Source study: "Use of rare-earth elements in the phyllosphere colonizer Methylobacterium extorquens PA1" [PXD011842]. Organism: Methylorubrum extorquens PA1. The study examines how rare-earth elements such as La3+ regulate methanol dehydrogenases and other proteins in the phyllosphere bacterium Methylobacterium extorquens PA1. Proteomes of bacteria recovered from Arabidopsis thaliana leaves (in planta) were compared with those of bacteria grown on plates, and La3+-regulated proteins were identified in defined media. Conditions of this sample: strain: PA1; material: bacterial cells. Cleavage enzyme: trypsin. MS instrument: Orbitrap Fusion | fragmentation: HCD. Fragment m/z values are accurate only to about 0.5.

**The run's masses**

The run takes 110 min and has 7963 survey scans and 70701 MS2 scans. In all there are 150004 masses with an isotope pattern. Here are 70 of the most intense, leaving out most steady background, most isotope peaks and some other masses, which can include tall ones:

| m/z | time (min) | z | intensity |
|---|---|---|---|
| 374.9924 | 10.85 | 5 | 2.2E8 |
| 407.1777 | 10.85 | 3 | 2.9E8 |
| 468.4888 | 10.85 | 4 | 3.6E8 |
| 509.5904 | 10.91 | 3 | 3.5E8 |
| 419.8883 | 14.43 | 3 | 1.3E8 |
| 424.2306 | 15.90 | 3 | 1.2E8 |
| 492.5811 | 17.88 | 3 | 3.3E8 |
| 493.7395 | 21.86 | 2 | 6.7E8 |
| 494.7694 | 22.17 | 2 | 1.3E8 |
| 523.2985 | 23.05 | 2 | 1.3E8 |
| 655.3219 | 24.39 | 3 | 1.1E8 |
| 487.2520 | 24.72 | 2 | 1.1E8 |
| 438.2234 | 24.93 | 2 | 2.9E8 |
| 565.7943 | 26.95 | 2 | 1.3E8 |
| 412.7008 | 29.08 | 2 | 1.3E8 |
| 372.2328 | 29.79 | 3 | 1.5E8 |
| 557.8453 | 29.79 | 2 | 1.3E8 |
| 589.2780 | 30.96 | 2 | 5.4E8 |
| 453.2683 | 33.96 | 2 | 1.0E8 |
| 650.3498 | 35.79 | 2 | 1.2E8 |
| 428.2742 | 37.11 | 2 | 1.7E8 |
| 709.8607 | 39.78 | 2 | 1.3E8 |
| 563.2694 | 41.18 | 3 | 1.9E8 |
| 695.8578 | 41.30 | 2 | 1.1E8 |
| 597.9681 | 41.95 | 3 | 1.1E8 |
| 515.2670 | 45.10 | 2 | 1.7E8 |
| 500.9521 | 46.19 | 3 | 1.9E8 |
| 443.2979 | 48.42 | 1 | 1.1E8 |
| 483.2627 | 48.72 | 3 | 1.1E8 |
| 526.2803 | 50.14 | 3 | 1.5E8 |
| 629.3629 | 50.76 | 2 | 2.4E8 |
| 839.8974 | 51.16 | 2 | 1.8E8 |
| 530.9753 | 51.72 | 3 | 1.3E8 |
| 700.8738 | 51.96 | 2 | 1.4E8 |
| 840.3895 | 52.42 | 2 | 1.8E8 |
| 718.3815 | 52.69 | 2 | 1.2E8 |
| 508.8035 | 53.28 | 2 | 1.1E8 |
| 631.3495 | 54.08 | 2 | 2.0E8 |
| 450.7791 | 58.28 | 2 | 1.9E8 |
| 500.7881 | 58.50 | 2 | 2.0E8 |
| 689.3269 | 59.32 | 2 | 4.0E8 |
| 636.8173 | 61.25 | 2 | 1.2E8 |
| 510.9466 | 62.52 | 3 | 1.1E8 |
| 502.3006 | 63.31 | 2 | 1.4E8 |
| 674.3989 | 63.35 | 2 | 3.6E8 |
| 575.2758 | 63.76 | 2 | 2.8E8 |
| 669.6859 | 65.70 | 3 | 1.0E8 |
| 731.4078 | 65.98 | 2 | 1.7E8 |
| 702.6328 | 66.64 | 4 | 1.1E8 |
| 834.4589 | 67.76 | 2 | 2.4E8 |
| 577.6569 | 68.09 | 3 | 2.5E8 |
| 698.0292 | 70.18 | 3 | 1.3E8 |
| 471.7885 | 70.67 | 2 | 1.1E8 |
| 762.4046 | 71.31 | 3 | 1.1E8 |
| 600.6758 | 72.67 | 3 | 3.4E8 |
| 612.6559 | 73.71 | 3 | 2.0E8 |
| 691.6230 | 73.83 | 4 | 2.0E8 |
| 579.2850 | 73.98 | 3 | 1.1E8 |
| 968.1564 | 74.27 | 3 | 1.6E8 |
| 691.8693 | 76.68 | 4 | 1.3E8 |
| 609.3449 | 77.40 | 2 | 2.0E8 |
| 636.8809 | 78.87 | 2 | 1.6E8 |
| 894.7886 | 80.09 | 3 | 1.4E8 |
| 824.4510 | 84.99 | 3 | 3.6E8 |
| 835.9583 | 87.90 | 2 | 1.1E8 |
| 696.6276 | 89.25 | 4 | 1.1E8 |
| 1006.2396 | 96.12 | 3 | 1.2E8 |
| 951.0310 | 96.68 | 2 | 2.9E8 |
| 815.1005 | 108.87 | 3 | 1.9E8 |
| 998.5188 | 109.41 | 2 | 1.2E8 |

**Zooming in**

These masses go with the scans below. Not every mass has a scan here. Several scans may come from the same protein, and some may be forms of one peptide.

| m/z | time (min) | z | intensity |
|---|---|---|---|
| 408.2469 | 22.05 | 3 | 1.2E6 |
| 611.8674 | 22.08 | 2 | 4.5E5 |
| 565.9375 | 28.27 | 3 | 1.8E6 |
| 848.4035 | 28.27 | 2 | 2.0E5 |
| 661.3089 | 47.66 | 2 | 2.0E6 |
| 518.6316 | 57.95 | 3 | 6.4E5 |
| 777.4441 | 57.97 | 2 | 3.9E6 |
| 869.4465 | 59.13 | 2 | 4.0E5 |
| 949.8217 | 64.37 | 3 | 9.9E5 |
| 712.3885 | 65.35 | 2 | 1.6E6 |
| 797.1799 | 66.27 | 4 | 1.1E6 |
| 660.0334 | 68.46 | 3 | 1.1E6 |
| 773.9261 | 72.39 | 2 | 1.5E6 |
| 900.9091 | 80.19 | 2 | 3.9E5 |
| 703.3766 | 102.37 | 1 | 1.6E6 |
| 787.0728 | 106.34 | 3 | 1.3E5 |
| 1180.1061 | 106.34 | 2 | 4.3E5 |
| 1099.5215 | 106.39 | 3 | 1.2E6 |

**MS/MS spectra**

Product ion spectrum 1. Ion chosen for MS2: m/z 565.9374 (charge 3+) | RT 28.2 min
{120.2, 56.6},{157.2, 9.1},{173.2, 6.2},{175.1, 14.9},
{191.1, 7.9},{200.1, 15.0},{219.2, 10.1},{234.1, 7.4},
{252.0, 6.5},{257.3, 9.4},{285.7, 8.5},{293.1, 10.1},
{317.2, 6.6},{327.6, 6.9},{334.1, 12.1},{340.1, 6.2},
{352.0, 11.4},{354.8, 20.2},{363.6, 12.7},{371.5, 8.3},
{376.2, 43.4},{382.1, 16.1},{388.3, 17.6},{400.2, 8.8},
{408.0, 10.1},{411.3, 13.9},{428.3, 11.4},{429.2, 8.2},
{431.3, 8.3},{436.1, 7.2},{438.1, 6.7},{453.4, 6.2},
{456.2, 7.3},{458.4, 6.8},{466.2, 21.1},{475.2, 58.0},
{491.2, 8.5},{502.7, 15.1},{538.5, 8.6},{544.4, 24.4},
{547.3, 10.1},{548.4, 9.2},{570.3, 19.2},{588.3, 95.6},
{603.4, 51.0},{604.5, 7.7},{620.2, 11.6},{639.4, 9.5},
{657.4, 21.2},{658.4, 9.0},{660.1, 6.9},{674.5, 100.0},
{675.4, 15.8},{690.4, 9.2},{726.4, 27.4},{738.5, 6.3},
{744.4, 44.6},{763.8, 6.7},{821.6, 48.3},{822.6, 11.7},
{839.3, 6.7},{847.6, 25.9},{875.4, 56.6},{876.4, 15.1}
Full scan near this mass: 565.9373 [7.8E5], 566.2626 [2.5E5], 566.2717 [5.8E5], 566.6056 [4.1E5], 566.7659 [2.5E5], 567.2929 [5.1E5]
Proposed peptides:
* RGGAGGGGSSMFAQVNSR | confident
Source protein: serine-type D-Ala-D-Ala carboxypeptidase (KEC54_16275, A0AAX3WBS2, Methylorubrum extorquens)
Fragment ions: imm F at 120.2, y1-H2O at 157.2, y1 at 175.1, b5 2+ at 200.1, b7 2+ at 257.3, b8 2+ at 285.7, y3 at 376.2, y7 2+ at 411.3, b6 at 456.2, y4-NH3 at 458.4, y4 at 475.2, b13-H2O 2+ at 538.5, b13 2+ at 547.3, b8 at 570.3, y5 at 603.4, y5 M+1 at 604.5, b9-H2O at 639.4, b9 at 657.4, b9 M+1 at 658.4, y6 at 674.5, y6 M+1 at 675.4, b10-H2O at 726.4, b10 at 744.4, y7 at 821.6, y7 M+1 at 822.6, b11 at 875.4, b11 M+1 at 876.4

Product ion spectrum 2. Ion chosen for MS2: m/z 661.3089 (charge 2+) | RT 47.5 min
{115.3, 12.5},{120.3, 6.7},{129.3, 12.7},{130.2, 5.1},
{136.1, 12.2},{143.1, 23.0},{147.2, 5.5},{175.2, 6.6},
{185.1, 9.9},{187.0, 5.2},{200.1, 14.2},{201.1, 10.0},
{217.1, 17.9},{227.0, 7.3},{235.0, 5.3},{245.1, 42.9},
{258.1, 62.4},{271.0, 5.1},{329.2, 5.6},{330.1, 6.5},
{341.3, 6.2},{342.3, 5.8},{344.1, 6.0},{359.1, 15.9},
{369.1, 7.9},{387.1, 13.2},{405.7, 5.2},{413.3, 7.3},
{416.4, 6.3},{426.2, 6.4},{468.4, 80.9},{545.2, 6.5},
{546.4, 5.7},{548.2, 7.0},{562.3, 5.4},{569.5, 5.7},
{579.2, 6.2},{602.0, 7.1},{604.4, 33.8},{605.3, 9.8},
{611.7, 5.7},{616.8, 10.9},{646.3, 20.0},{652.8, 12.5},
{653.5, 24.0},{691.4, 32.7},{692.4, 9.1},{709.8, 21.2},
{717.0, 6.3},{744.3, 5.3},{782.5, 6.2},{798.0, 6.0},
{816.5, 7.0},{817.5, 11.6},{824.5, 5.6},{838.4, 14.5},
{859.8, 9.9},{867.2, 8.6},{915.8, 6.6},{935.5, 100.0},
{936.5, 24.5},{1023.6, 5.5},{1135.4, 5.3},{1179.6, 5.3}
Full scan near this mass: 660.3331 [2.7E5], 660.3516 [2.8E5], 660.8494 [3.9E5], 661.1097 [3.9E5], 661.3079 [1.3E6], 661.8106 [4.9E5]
Proposed peptides:
* AADEPFSPASMAK | confident
Source protein: serine-type D-Ala-D-Ala carboxypeptidase (KEC54_16275, A0AAX3WBS2, Methylorubrum extorquens)
Fragment ions: a2 at 115.3, imm F at 120.3, b2 at 143.1, y1 at 147.2, y2-H2O at 200.1, b3 at 258.1, a4 at 359.1, b4-H2O at 369.1, b4 at 387.1, y9 2+ at 468.4, y6 at 604.4, y6 M+1 at 605.3, y12-H2O 2+ at 616.8, y7 at 691.4, y7 M+1 at 692.4, y8 at 838.4, y9 at 935.5, y9 M+1 at 936.5, y11 at 1179.6

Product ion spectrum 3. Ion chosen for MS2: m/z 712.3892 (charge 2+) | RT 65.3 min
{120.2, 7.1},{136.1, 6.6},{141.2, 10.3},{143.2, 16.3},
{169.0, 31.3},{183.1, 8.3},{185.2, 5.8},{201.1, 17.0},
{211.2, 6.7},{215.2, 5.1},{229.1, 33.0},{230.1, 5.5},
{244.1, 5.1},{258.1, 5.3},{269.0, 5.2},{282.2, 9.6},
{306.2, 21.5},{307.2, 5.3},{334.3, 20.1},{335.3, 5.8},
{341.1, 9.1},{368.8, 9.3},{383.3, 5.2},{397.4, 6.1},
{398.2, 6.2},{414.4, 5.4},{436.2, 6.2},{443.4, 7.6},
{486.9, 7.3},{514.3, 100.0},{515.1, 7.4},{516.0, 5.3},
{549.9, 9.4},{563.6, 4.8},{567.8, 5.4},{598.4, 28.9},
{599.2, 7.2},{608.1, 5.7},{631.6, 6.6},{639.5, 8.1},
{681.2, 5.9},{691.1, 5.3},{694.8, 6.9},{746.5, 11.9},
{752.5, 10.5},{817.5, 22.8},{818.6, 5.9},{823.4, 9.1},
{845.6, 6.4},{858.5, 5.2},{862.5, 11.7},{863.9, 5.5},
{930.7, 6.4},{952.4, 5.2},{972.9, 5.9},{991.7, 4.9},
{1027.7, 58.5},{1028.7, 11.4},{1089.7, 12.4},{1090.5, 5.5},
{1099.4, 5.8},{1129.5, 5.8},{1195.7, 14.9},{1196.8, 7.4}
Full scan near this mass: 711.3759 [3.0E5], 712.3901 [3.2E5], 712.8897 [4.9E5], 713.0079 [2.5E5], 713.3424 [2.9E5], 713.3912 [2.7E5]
Proposed peptides:
* VEPAPLADELIEK | confident
Source protein: Cytokinin riboside 5'-monophosphate phosphoribohydrolase (BK022_20595, A0A1S1P1R7, Methylorubrum extorquens)
Fragment ions: a2 at 201.1, b2-H2O at 211.2, b2 at 229.1, b4 at 397.4, y9 2+ at 514.3, y10 2+ at 549.9, y11 2+ at 598.4, y5 at 631.6, y6 at 746.5, y7 at 817.5, y7 M+1 at 818.6, y8 at 930.7, y9 at 1027.7, y9 M+1 at 1028.7, y11 at 1195.7, y11 M+1 at 1196.8

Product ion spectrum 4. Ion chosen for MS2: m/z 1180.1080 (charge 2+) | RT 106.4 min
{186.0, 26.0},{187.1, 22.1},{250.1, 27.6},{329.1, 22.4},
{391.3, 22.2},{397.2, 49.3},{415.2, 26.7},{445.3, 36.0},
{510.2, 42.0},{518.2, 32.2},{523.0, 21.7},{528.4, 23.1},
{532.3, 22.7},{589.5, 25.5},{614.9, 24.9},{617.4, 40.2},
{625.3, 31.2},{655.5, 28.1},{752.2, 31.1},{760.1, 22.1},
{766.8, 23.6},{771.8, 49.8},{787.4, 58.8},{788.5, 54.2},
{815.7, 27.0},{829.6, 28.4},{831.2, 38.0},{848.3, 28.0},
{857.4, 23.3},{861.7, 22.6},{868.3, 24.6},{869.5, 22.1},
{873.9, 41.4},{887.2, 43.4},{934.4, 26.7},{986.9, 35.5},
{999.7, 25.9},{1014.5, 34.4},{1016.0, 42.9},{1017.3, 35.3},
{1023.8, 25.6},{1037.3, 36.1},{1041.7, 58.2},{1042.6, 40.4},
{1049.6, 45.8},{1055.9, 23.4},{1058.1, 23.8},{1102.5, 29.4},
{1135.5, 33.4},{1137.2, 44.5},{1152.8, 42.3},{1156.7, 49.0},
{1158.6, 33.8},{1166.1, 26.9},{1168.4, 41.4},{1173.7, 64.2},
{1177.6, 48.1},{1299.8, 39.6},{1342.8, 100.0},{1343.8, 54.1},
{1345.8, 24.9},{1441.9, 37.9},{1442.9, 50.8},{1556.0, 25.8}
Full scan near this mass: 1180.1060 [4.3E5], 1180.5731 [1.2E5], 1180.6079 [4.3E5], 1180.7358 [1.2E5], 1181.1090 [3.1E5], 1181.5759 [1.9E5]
Proposed peptides:
* EGLDLNYLVGEDPDLVVETLR | confident
Source protein: Cytokinin riboside 5'-monophosphate phosphoribohydrolase (BK022_20595, A0A1S1P1R7, Methylorubrum extorquens)
Fragment ions: b2 at 187.1, b4-H2O at 397.2, b4 at 415.2, b5-H2O at 510.2, b5 at 528.4, y5 at 617.4, b6-NH3 at 625.3, b7-H2O at 787.4, y7 at 829.6, b9-H2O at 999.7, y9 at 1041.7, y9 M+1 at 1042.6, y10 at 1156.7, y12 at 1342.8, y12 M+1 at 1343.8, y13 at 1441.9

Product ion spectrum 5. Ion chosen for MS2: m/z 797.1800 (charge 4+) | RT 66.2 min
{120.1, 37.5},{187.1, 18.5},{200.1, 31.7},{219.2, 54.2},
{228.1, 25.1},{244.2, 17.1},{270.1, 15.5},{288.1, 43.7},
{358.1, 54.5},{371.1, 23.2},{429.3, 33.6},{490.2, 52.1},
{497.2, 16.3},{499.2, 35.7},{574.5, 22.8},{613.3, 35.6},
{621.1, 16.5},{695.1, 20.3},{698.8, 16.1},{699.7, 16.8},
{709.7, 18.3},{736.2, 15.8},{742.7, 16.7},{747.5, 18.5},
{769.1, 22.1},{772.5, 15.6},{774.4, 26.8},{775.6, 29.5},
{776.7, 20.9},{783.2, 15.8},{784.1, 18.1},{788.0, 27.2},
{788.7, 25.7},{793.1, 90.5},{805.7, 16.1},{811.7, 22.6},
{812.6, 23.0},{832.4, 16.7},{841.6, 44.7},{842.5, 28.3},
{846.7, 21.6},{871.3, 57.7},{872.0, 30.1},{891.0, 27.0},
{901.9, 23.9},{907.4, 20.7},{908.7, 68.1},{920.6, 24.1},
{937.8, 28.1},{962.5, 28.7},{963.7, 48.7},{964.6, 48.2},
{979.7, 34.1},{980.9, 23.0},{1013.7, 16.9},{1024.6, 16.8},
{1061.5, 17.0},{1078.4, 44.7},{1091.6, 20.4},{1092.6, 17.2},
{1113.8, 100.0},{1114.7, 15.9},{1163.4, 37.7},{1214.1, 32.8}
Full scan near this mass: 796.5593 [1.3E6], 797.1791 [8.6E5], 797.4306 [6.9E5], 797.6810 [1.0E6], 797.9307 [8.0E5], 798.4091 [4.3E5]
Proposed peptides:
* QVFAANETVAEVSVFGGEKGSVPVVANKPVR | confident
Source protein: serine-type D-Ala-D-Ala carboxypeptidase (KEC54_16275, A0AAX3WBS2, Methylorubrum extorquens)
Fragment ions: imm F at 120.1, a2 at 200.1, b2 at 228.1, b3-NH3 at 358.1, y3 at 371.1, y9 2+ at 490.2, y4 at 499.2, y5 at 613.3, y22 3+ at 742.7, y15 2+ at 769.1, y7 at 783.2, b15-H2O 2+ at 788.0, y17 2+ at 871.3, y18 2+ at 920.6, y28 3+ at 937.8, y9-NH3 at 962.5, y19 2+ at 963.7, y9 at 979.7, y9 M+1 at 980.9, y20 2+ at 1013.7, y10-NH3 at 1061.5, y21 2+ or y10 at 1078.4, y22 2+ at 1113.8, y23 2+ at 1163.4, y24 2+ at 1214.1

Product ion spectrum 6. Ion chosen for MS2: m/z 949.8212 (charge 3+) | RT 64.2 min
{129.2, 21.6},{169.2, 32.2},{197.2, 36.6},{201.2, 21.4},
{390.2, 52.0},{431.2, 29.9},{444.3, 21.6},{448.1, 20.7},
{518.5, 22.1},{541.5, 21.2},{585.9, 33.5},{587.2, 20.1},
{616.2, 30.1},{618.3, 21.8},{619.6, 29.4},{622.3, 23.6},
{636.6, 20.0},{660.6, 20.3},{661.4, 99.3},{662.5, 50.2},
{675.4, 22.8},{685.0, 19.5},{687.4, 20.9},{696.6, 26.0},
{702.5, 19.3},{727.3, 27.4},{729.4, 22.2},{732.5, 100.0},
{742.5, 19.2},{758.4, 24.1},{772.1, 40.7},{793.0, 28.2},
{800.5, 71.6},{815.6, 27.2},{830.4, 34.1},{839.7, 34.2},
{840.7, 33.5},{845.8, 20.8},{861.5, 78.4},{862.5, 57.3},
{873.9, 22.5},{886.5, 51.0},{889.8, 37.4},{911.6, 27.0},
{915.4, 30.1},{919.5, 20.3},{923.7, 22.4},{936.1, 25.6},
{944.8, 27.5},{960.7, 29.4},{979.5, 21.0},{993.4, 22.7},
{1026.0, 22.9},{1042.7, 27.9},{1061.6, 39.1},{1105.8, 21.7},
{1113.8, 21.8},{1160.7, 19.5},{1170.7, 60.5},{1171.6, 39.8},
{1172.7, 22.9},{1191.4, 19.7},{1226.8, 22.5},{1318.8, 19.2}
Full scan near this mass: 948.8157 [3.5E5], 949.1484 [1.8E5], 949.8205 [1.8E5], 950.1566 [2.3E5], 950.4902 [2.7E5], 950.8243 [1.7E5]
Proposed peptides:
* VTRGDSLALEQPVYAGETVEAGTLSQR | confident
Source protein: serine-type D-Ala-D-Ala carboxypeptidase (KEC54_16275, A0AAX3WBS2, Methylorubrum extorquens)
Fragment ions: b2 at 201.2, y3 at 390.2, y8 2+ at 431.2, b11 2+ at 585.9, b6 at 616.2, y6 at 661.4, y6 M+1 at 662.5, b7 at 729.4, y7 at 732.5, b8 at 800.5, y16 2+ at 839.7, y8 at 861.5, b18 2+ at 944.8, y9 at 960.7, b10 at 1042.7, y10 at 1061.6, b22-H2O 2+ at 1113.8, b11 at 1170.7, b11 M+1 at 1171.6, y13 at 1318.8

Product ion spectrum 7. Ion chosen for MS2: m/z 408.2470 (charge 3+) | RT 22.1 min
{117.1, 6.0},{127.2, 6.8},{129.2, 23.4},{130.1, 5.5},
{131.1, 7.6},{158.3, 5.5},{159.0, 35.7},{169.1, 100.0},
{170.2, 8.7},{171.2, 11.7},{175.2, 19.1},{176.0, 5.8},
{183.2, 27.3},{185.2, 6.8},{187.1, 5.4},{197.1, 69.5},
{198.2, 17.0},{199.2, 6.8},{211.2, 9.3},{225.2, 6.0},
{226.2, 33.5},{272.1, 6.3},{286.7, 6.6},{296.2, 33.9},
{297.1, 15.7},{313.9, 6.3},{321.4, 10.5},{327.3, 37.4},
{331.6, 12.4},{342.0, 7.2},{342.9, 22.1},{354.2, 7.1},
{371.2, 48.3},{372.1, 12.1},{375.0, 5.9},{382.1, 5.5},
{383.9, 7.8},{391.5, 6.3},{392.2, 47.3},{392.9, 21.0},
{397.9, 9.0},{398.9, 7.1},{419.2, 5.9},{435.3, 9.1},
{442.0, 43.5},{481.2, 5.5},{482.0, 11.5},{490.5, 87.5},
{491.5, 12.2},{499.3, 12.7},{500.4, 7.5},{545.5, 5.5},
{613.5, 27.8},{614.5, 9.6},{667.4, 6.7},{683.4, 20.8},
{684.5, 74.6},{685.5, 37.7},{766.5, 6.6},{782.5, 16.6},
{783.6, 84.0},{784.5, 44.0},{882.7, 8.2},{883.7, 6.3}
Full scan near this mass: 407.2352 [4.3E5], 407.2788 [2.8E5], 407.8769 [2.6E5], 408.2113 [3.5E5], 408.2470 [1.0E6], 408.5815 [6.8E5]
Against scan 5, the neutral mass is about 1962.97 Da lighter. Recurring here: that scan's y3, y4, y5, y7 and y9 2+.
Proposed peptides:
* GSVPVVANKPVR | confident
Source protein: serine-type D-Ala-D-Ala carboxypeptidase (KEC54_16275, A0AAX3WBS2, Methylorubrum extorquens)
Fragment ions: a2 at 117.1, b4 2+ at 171.2, y1 at 175.2, b3-H2O at 226.2, y9 3+ at 327.3, y6 2+ at 342.9, y3 at 371.2, y3 M+1 at 372.1, y7 2+ at 392.2, y8 2+ at 442.0, y9 2+ at 490.5, y4 at 499.3, y5 at 613.5, y5 M+1 at 614.5, y6-NH3 at 667.4, y6 at 684.5, y6 M+1 at 685.5, y7-NH3 at 766.5, y7 at 783.6, y7 M+1 at 784.5, y8 at 882.7

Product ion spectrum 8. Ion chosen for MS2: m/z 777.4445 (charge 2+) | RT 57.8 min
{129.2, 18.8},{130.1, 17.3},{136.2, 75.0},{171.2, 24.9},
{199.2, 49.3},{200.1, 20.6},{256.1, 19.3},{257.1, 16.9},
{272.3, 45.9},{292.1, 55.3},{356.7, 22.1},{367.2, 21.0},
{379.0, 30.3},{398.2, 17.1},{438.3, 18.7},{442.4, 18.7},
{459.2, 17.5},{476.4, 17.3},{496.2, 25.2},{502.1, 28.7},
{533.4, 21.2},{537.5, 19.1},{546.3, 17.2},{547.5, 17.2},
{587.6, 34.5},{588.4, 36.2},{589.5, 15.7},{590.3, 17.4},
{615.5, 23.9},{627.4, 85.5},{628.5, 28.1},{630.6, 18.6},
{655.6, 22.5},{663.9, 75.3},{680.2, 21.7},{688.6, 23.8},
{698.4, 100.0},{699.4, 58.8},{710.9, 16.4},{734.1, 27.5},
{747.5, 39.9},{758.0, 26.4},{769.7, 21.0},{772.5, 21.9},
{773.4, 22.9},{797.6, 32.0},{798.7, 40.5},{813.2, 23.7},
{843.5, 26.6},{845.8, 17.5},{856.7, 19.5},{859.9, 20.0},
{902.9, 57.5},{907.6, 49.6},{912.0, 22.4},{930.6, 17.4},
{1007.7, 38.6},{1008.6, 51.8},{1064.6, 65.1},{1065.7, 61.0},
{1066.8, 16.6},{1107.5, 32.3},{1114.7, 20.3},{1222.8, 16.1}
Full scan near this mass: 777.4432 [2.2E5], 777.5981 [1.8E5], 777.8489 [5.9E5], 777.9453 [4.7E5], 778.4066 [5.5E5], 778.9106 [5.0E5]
Proposed peptides:
* VVYQGPLVAPVAQGR | probable
Source protein: serine-type D-Ala-D-Ala carboxypeptidase (KEC54_16275, A0AAX3WBS2, Methylorubrum extorquens)
Fragment ions: imm Y at 136.2, a2 at 171.2, b2 at 199.2, y6 at 627.4, y6 M+1 at 628.5, y7 at 698.4, y7 M+1 at 699.4, y8 at 797.6, b8 at 856.7, y10 at 1007.7, y11 at 1064.6

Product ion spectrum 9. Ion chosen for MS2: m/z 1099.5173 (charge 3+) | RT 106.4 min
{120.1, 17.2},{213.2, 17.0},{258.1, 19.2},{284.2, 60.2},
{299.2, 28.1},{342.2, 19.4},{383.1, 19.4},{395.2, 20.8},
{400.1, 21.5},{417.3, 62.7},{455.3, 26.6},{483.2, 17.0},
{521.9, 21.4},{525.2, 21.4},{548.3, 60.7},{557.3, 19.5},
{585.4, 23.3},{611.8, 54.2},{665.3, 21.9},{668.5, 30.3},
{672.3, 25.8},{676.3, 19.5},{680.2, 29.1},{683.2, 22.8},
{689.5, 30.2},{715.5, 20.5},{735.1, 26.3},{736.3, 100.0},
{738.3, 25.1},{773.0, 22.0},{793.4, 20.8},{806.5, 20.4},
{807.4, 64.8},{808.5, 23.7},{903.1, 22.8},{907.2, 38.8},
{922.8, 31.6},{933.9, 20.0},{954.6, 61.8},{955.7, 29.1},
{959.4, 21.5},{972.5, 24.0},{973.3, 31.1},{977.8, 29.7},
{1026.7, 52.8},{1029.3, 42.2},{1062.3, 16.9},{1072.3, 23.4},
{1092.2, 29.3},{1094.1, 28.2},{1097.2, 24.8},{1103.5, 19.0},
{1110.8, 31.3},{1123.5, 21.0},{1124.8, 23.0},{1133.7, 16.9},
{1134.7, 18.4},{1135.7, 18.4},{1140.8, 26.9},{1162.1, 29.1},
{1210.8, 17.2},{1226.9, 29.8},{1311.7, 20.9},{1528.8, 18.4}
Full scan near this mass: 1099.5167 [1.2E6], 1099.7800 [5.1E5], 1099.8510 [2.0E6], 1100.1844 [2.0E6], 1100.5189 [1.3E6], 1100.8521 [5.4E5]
Proposed peptides:
* GLIVQSGNDAAITIAENMAGTEDAFAGMMNQR | probable
Source protein: serine-type D-Ala-D-Ala carboxypeptidase (KEC54_16275, A0AAX3WBS2, Methylorubrum extorquens)
Fragment ions: imm F at 120.1, b3 at 284.2, b4 at 383.1, y3 at 417.3, y4 at 548.3, y6 at 736.3, y7 at 807.4, y7 M+1 at 808.5, y8 at 954.6, y8 M+1 at 955.7, y18 2+ at 972.5, b11 at 1026.7, y19 2+ at 1029.3, y10-NH3 at 1123.5, y10 at 1140.8

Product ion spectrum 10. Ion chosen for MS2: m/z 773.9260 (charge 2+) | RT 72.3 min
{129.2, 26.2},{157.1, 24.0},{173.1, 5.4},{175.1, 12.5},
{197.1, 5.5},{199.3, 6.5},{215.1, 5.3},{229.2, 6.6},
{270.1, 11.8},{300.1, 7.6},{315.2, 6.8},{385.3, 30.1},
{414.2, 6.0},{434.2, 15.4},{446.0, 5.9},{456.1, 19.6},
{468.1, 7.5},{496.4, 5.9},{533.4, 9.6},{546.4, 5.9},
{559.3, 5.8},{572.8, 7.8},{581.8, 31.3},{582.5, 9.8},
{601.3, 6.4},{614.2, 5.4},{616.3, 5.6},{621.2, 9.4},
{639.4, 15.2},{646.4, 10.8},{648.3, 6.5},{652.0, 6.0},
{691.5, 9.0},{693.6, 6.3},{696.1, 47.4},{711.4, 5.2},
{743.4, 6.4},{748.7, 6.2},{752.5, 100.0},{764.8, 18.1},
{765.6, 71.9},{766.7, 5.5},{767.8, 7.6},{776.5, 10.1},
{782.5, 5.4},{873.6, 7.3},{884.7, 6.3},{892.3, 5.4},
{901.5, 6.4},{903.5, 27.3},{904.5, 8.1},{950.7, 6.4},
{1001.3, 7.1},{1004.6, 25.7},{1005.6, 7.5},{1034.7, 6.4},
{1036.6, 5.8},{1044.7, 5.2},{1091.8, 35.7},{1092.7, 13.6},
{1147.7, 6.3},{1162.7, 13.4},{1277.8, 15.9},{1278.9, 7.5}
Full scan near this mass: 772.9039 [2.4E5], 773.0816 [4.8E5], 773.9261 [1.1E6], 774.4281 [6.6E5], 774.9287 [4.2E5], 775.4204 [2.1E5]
Proposed peptides:
* (pyro)-QSGRTRLDPPAPLR | possible
Source protein: Uncharacterized protein (TK0001_5389, A0A2N9AXB0, Methylorubrum extorquens), if the peptide is right
Fragment ions: y1-H2O at 157.1, y1 at 175.1, b2 at 199.3, y2-H2O at 270.1, y3 at 385.3, y4 at 456.1, b5-NH3 at 496.4, b11 2+ at 581.8, y11 2+ at 646.4, b7 at 782.5, y9 at 1034.7, b10 at 1091.8, b10 M+1 at 1092.7, b11 at 1162.7

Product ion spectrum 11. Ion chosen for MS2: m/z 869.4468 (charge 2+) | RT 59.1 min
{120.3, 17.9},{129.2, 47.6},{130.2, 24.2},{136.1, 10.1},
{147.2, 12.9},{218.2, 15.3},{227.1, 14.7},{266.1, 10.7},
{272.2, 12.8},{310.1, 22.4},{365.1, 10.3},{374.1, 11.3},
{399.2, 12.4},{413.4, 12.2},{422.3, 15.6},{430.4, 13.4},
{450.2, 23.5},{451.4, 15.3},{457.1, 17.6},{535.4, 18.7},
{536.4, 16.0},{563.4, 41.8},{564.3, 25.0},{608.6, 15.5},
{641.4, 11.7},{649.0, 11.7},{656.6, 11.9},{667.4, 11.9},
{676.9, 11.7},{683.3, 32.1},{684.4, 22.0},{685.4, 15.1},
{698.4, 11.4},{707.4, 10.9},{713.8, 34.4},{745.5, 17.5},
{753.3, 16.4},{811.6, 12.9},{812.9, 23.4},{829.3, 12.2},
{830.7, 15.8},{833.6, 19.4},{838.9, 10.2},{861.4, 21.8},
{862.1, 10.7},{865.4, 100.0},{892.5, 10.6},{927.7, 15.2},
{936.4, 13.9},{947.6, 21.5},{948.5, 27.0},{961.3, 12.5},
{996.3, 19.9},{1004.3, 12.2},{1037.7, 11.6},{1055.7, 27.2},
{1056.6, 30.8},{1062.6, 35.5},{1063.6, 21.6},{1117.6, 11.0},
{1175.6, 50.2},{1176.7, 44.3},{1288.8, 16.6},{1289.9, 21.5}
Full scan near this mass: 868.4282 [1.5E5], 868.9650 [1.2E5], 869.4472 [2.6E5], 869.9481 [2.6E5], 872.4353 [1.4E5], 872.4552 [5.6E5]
Proposed peptides:
* IAQHLIDTYPEFYK | confident
Source protein: serine-type D-Ala-D-Ala carboxypeptidase (KEC54_16275, A0AAX3WBS2, Methylorubrum extorquens)
Fragment ions: imm F at 120.3, y1-H2O at 129.2, imm Y at 136.1, y1 at 147.2, y2 at 310.1, a4 at 422.3, b4 at 450.2, y3 at 457.1, a5 at 535.4, b5 at 563.4, y5 at 683.3, y11 2+ at 713.8, b8 at 892.5, y7 at 947.6, b9-H2O at 1037.7, b9 at 1055.7, y8 at 1062.6, y8 M+1 at 1063.6, y9 at 1175.6, y9 M+1 at 1176.7, y10 at 1288.8

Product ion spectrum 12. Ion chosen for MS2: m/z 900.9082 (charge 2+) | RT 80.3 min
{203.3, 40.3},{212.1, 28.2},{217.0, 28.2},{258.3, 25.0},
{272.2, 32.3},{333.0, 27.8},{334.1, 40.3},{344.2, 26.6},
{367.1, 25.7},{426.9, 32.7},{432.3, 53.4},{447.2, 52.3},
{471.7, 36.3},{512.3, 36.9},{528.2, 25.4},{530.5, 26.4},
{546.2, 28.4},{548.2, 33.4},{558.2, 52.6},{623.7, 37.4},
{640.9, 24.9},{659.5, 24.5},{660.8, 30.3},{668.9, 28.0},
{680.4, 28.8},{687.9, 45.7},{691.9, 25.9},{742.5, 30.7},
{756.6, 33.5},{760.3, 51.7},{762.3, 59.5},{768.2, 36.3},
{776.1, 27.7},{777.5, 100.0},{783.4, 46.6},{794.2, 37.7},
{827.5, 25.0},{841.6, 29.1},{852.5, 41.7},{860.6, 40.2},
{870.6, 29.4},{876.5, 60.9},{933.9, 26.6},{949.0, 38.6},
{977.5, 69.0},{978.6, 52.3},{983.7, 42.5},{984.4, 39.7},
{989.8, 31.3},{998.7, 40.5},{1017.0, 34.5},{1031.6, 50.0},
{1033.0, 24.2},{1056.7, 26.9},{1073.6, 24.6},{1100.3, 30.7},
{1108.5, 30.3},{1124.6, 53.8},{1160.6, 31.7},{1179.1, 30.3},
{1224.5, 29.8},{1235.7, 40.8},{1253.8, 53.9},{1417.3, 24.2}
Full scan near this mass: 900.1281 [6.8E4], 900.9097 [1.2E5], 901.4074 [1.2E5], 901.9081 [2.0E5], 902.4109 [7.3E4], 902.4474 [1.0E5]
Proposed peptides:
* LSMDTEFTVTEDAWR | confident
Source protein: serine-type D-Ala-D-Ala carboxypeptidase (KEC54_16275, A0AAX3WBS2, Methylorubrum extorquens)
Fragment ions: y2-NH3 at 344.2, y3 at 432.3, b4 at 447.2, b5 at 548.2, b6-H2O or y5-NH3 at 659.5, y11-H2O 2+ at 668.9, y6 at 777.5, y7 at 876.5, y8 at 977.5, y8 M+1 at 978.6, y9 at 1124.6, y10 at 1253.8

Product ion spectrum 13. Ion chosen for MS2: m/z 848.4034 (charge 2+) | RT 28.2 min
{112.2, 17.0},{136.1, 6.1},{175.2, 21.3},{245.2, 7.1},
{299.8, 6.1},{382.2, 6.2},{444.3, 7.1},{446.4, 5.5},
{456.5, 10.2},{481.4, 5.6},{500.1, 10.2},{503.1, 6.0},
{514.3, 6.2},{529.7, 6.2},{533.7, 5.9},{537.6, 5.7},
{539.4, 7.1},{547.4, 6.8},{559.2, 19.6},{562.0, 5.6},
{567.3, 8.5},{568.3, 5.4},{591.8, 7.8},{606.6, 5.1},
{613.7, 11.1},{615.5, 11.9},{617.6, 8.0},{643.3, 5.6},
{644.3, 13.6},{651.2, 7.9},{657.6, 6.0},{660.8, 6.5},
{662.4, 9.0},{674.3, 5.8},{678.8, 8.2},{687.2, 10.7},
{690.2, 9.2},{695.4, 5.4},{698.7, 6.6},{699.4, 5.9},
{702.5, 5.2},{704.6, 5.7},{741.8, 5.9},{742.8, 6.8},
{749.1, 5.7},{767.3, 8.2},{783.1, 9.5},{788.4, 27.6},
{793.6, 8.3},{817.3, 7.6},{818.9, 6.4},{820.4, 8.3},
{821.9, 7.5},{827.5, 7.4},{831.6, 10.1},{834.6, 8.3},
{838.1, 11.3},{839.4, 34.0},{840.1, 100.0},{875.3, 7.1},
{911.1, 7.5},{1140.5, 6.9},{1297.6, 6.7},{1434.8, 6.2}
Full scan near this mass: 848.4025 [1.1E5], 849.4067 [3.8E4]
The same neutral mass as scan 1, at another charge and at about the same time. Recurring here: that scan's b6, b11, y1 and y6.
Proposed peptides:
* RGGAGGGGSSMFAQVNSR | confident
Source protein: serine-type D-Ala-D-Ala carboxypeptidase (KEC54_16275, A0AAX3WBS2, Methylorubrum extorquens)
Fragment ions: y1 at 175.2, y2-NH3 at 245.2, b5-NH3 at 382.2, b6 at 456.5, y6 at 674.3, y16 2+ at 741.8, p-H2O 2+ at 839.4, b11 at 875.3, y13 at 1297.6, b16 at 1434.8

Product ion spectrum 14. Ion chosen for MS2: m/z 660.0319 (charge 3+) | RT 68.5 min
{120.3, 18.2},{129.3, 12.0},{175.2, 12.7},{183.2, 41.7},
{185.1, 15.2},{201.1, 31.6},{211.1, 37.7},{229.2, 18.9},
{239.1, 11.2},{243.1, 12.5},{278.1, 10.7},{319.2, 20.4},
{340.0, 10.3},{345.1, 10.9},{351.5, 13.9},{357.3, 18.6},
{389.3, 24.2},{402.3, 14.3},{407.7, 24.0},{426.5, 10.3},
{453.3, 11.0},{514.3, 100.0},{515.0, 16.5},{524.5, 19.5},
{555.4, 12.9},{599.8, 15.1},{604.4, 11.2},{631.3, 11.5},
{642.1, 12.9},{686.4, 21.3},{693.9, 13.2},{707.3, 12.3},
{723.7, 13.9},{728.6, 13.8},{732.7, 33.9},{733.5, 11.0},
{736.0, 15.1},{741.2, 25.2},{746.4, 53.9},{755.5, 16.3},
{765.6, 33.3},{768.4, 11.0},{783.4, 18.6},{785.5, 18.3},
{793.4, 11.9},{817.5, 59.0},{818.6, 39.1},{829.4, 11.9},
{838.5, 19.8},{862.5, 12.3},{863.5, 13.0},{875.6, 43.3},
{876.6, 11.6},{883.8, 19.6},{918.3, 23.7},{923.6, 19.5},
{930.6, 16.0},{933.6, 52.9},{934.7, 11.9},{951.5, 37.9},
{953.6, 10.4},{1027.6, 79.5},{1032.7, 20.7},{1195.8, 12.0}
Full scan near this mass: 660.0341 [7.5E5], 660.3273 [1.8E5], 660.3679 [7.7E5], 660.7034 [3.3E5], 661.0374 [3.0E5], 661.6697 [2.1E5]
Relative to scan 3, this peptide measures about 554.31 Da heavier. Recurring here: scan 3's y5, y6, y7, y8, y9, y9 2+ and y11. Moved by the same mass, divided by the ion's charge: that scan's b2 to 783.4 (b7 here), b4 to 951.5 (b9 here), y11 2+ to 875.6 (y16 2+ here).
Proposed peptides:
* EVLGRVEPAPLADELIEK | confident
Source protein: Cytokinin riboside 5'-monophosphate phosphoribohydrolase (BK022_20595, A0A1S1P1R7, Methylorubrum extorquens)
Fragment ions: a2 at 201.1, b2-H2O at 211.1, b2 at 229.2, y3 at 389.3, y9 2+ at 514.3, b5 at 555.4, y5 at 631.3, y6 at 746.4, a7 at 755.5, b7 at 783.4, y7 at 817.5, y7 M+1 at 818.6, b8-H2O at 862.5, b8-NH3 at 863.5, y16 2+ at 875.6, y8 at 930.6, b9-H2O at 933.6, b9-H2O M+1 at 934.7, b9 at 951.5, y9 at 1027.6, y11 at 1195.8

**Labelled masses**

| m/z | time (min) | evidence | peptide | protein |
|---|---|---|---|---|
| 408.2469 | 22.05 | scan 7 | GSVPVVANKPVR | serine-type D-Ala-D-Ala carboxypeptidase (A0AAX3WBS2) |
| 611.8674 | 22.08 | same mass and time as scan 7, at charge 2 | GSVPVVANKPVR | serine-type D-Ala-D-Ala carboxypeptidase (A0AAX3WBS2) |
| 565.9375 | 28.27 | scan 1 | RGGAGGGGSSMFAQVNSR | serine-type D-Ala-D-Ala carboxypeptidase (A0AAX3WBS2) |
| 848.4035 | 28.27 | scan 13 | RGGAGGGGSSMFAQVNSR | serine-type D-Ala-D-Ala carboxypeptidase (A0AAX3WBS2) |
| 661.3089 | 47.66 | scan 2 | AADEPFSPASMAK | serine-type D-Ala-D-Ala carboxypeptidase (A0AAX3WBS2) |
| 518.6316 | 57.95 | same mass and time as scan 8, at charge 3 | VVYQGPLVAPVAQGR | serine-type D-Ala-D-Ala carboxypeptidase (A0AAX3WBS2) |
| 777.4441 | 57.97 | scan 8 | VVYQGPLVAPVAQGR | serine-type D-Ala-D-Ala carboxypeptidase (A0AAX3WBS2) |
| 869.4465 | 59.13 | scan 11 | IAQHLIDTYPEFYK | serine-type D-Ala-D-Ala carboxypeptidase (A0AAX3WBS2) |
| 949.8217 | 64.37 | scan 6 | VTRGDSLALEQPVYAGETVEAGTLSQR | serine-type D-Ala-D-Ala carboxypeptidase (A0AAX3WBS2) |
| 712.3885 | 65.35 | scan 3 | VEPAPLADELIEK | Cytokinin riboside 5'-monophosphate phosphoribohydrolase (A0A1S1P1R7) |
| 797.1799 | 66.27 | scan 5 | QVFAANETVAEVSVFGGEKGSVPVVANKPVR | serine-type D-Ala-D-Ala carboxypeptidase (A0AAX3WBS2) |
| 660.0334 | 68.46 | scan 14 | EVLGRVEPAPLADELIEK | Cytokinin riboside 5'-monophosphate phosphoribohydrolase (A0A1S1P1R7) |
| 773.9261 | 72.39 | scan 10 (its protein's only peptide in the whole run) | (pyro)-QSGRTRLDPPAPLR (only a guess) | Uncharacterized protein (A0A2N9AXB0), if the peptide is right (rests on one peptide) |
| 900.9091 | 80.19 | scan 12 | LSMDTEFTVTEDAWR | serine-type D-Ala-D-Ala carboxypeptidase (A0AAX3WBS2) |
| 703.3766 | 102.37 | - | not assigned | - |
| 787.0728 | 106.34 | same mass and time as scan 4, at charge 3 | EGLDLNYLVGEDPDLVVETLR | Cytokinin riboside 5'-monophosphate phosphoribohydrolase (A0A1S1P1R7) |
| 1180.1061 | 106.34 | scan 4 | EGLDLNYLVGEDPDLVVETLR | Cytokinin riboside 5'-monophosphate phosphoribohydrolase (A0A1S1P1R7) |
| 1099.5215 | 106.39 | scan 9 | GLIVQSGNDAAITIAENMAGTEDAFAGMMNQR | serine-type D-Ala-D-Ala carboxypeptidase (A0AAX3WBS2) |

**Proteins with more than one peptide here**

- Scans 1, 2, 5, 6, 7, 8, 9, 11, 12 and 13: 9 peptides of serine-type D-Ala-D-Ala carboxypeptidase (KEC54_16275, A0AAX3WBS2, Methylorubrum extorquens). These scans cover residues 57-69, 85-117, 126-157, 189-202, 287-317, 332-346 and 353-379 of its 418 residues.
- Scans 3, 4 and 14: 3 peptides of Cytokinin riboside 5'-monophosphate phosphoribohydrolase (BK022_20595, A0A1S1P1R7, Methylorubrum extorquens). These scans cover residues 160-198 of its 200 residues.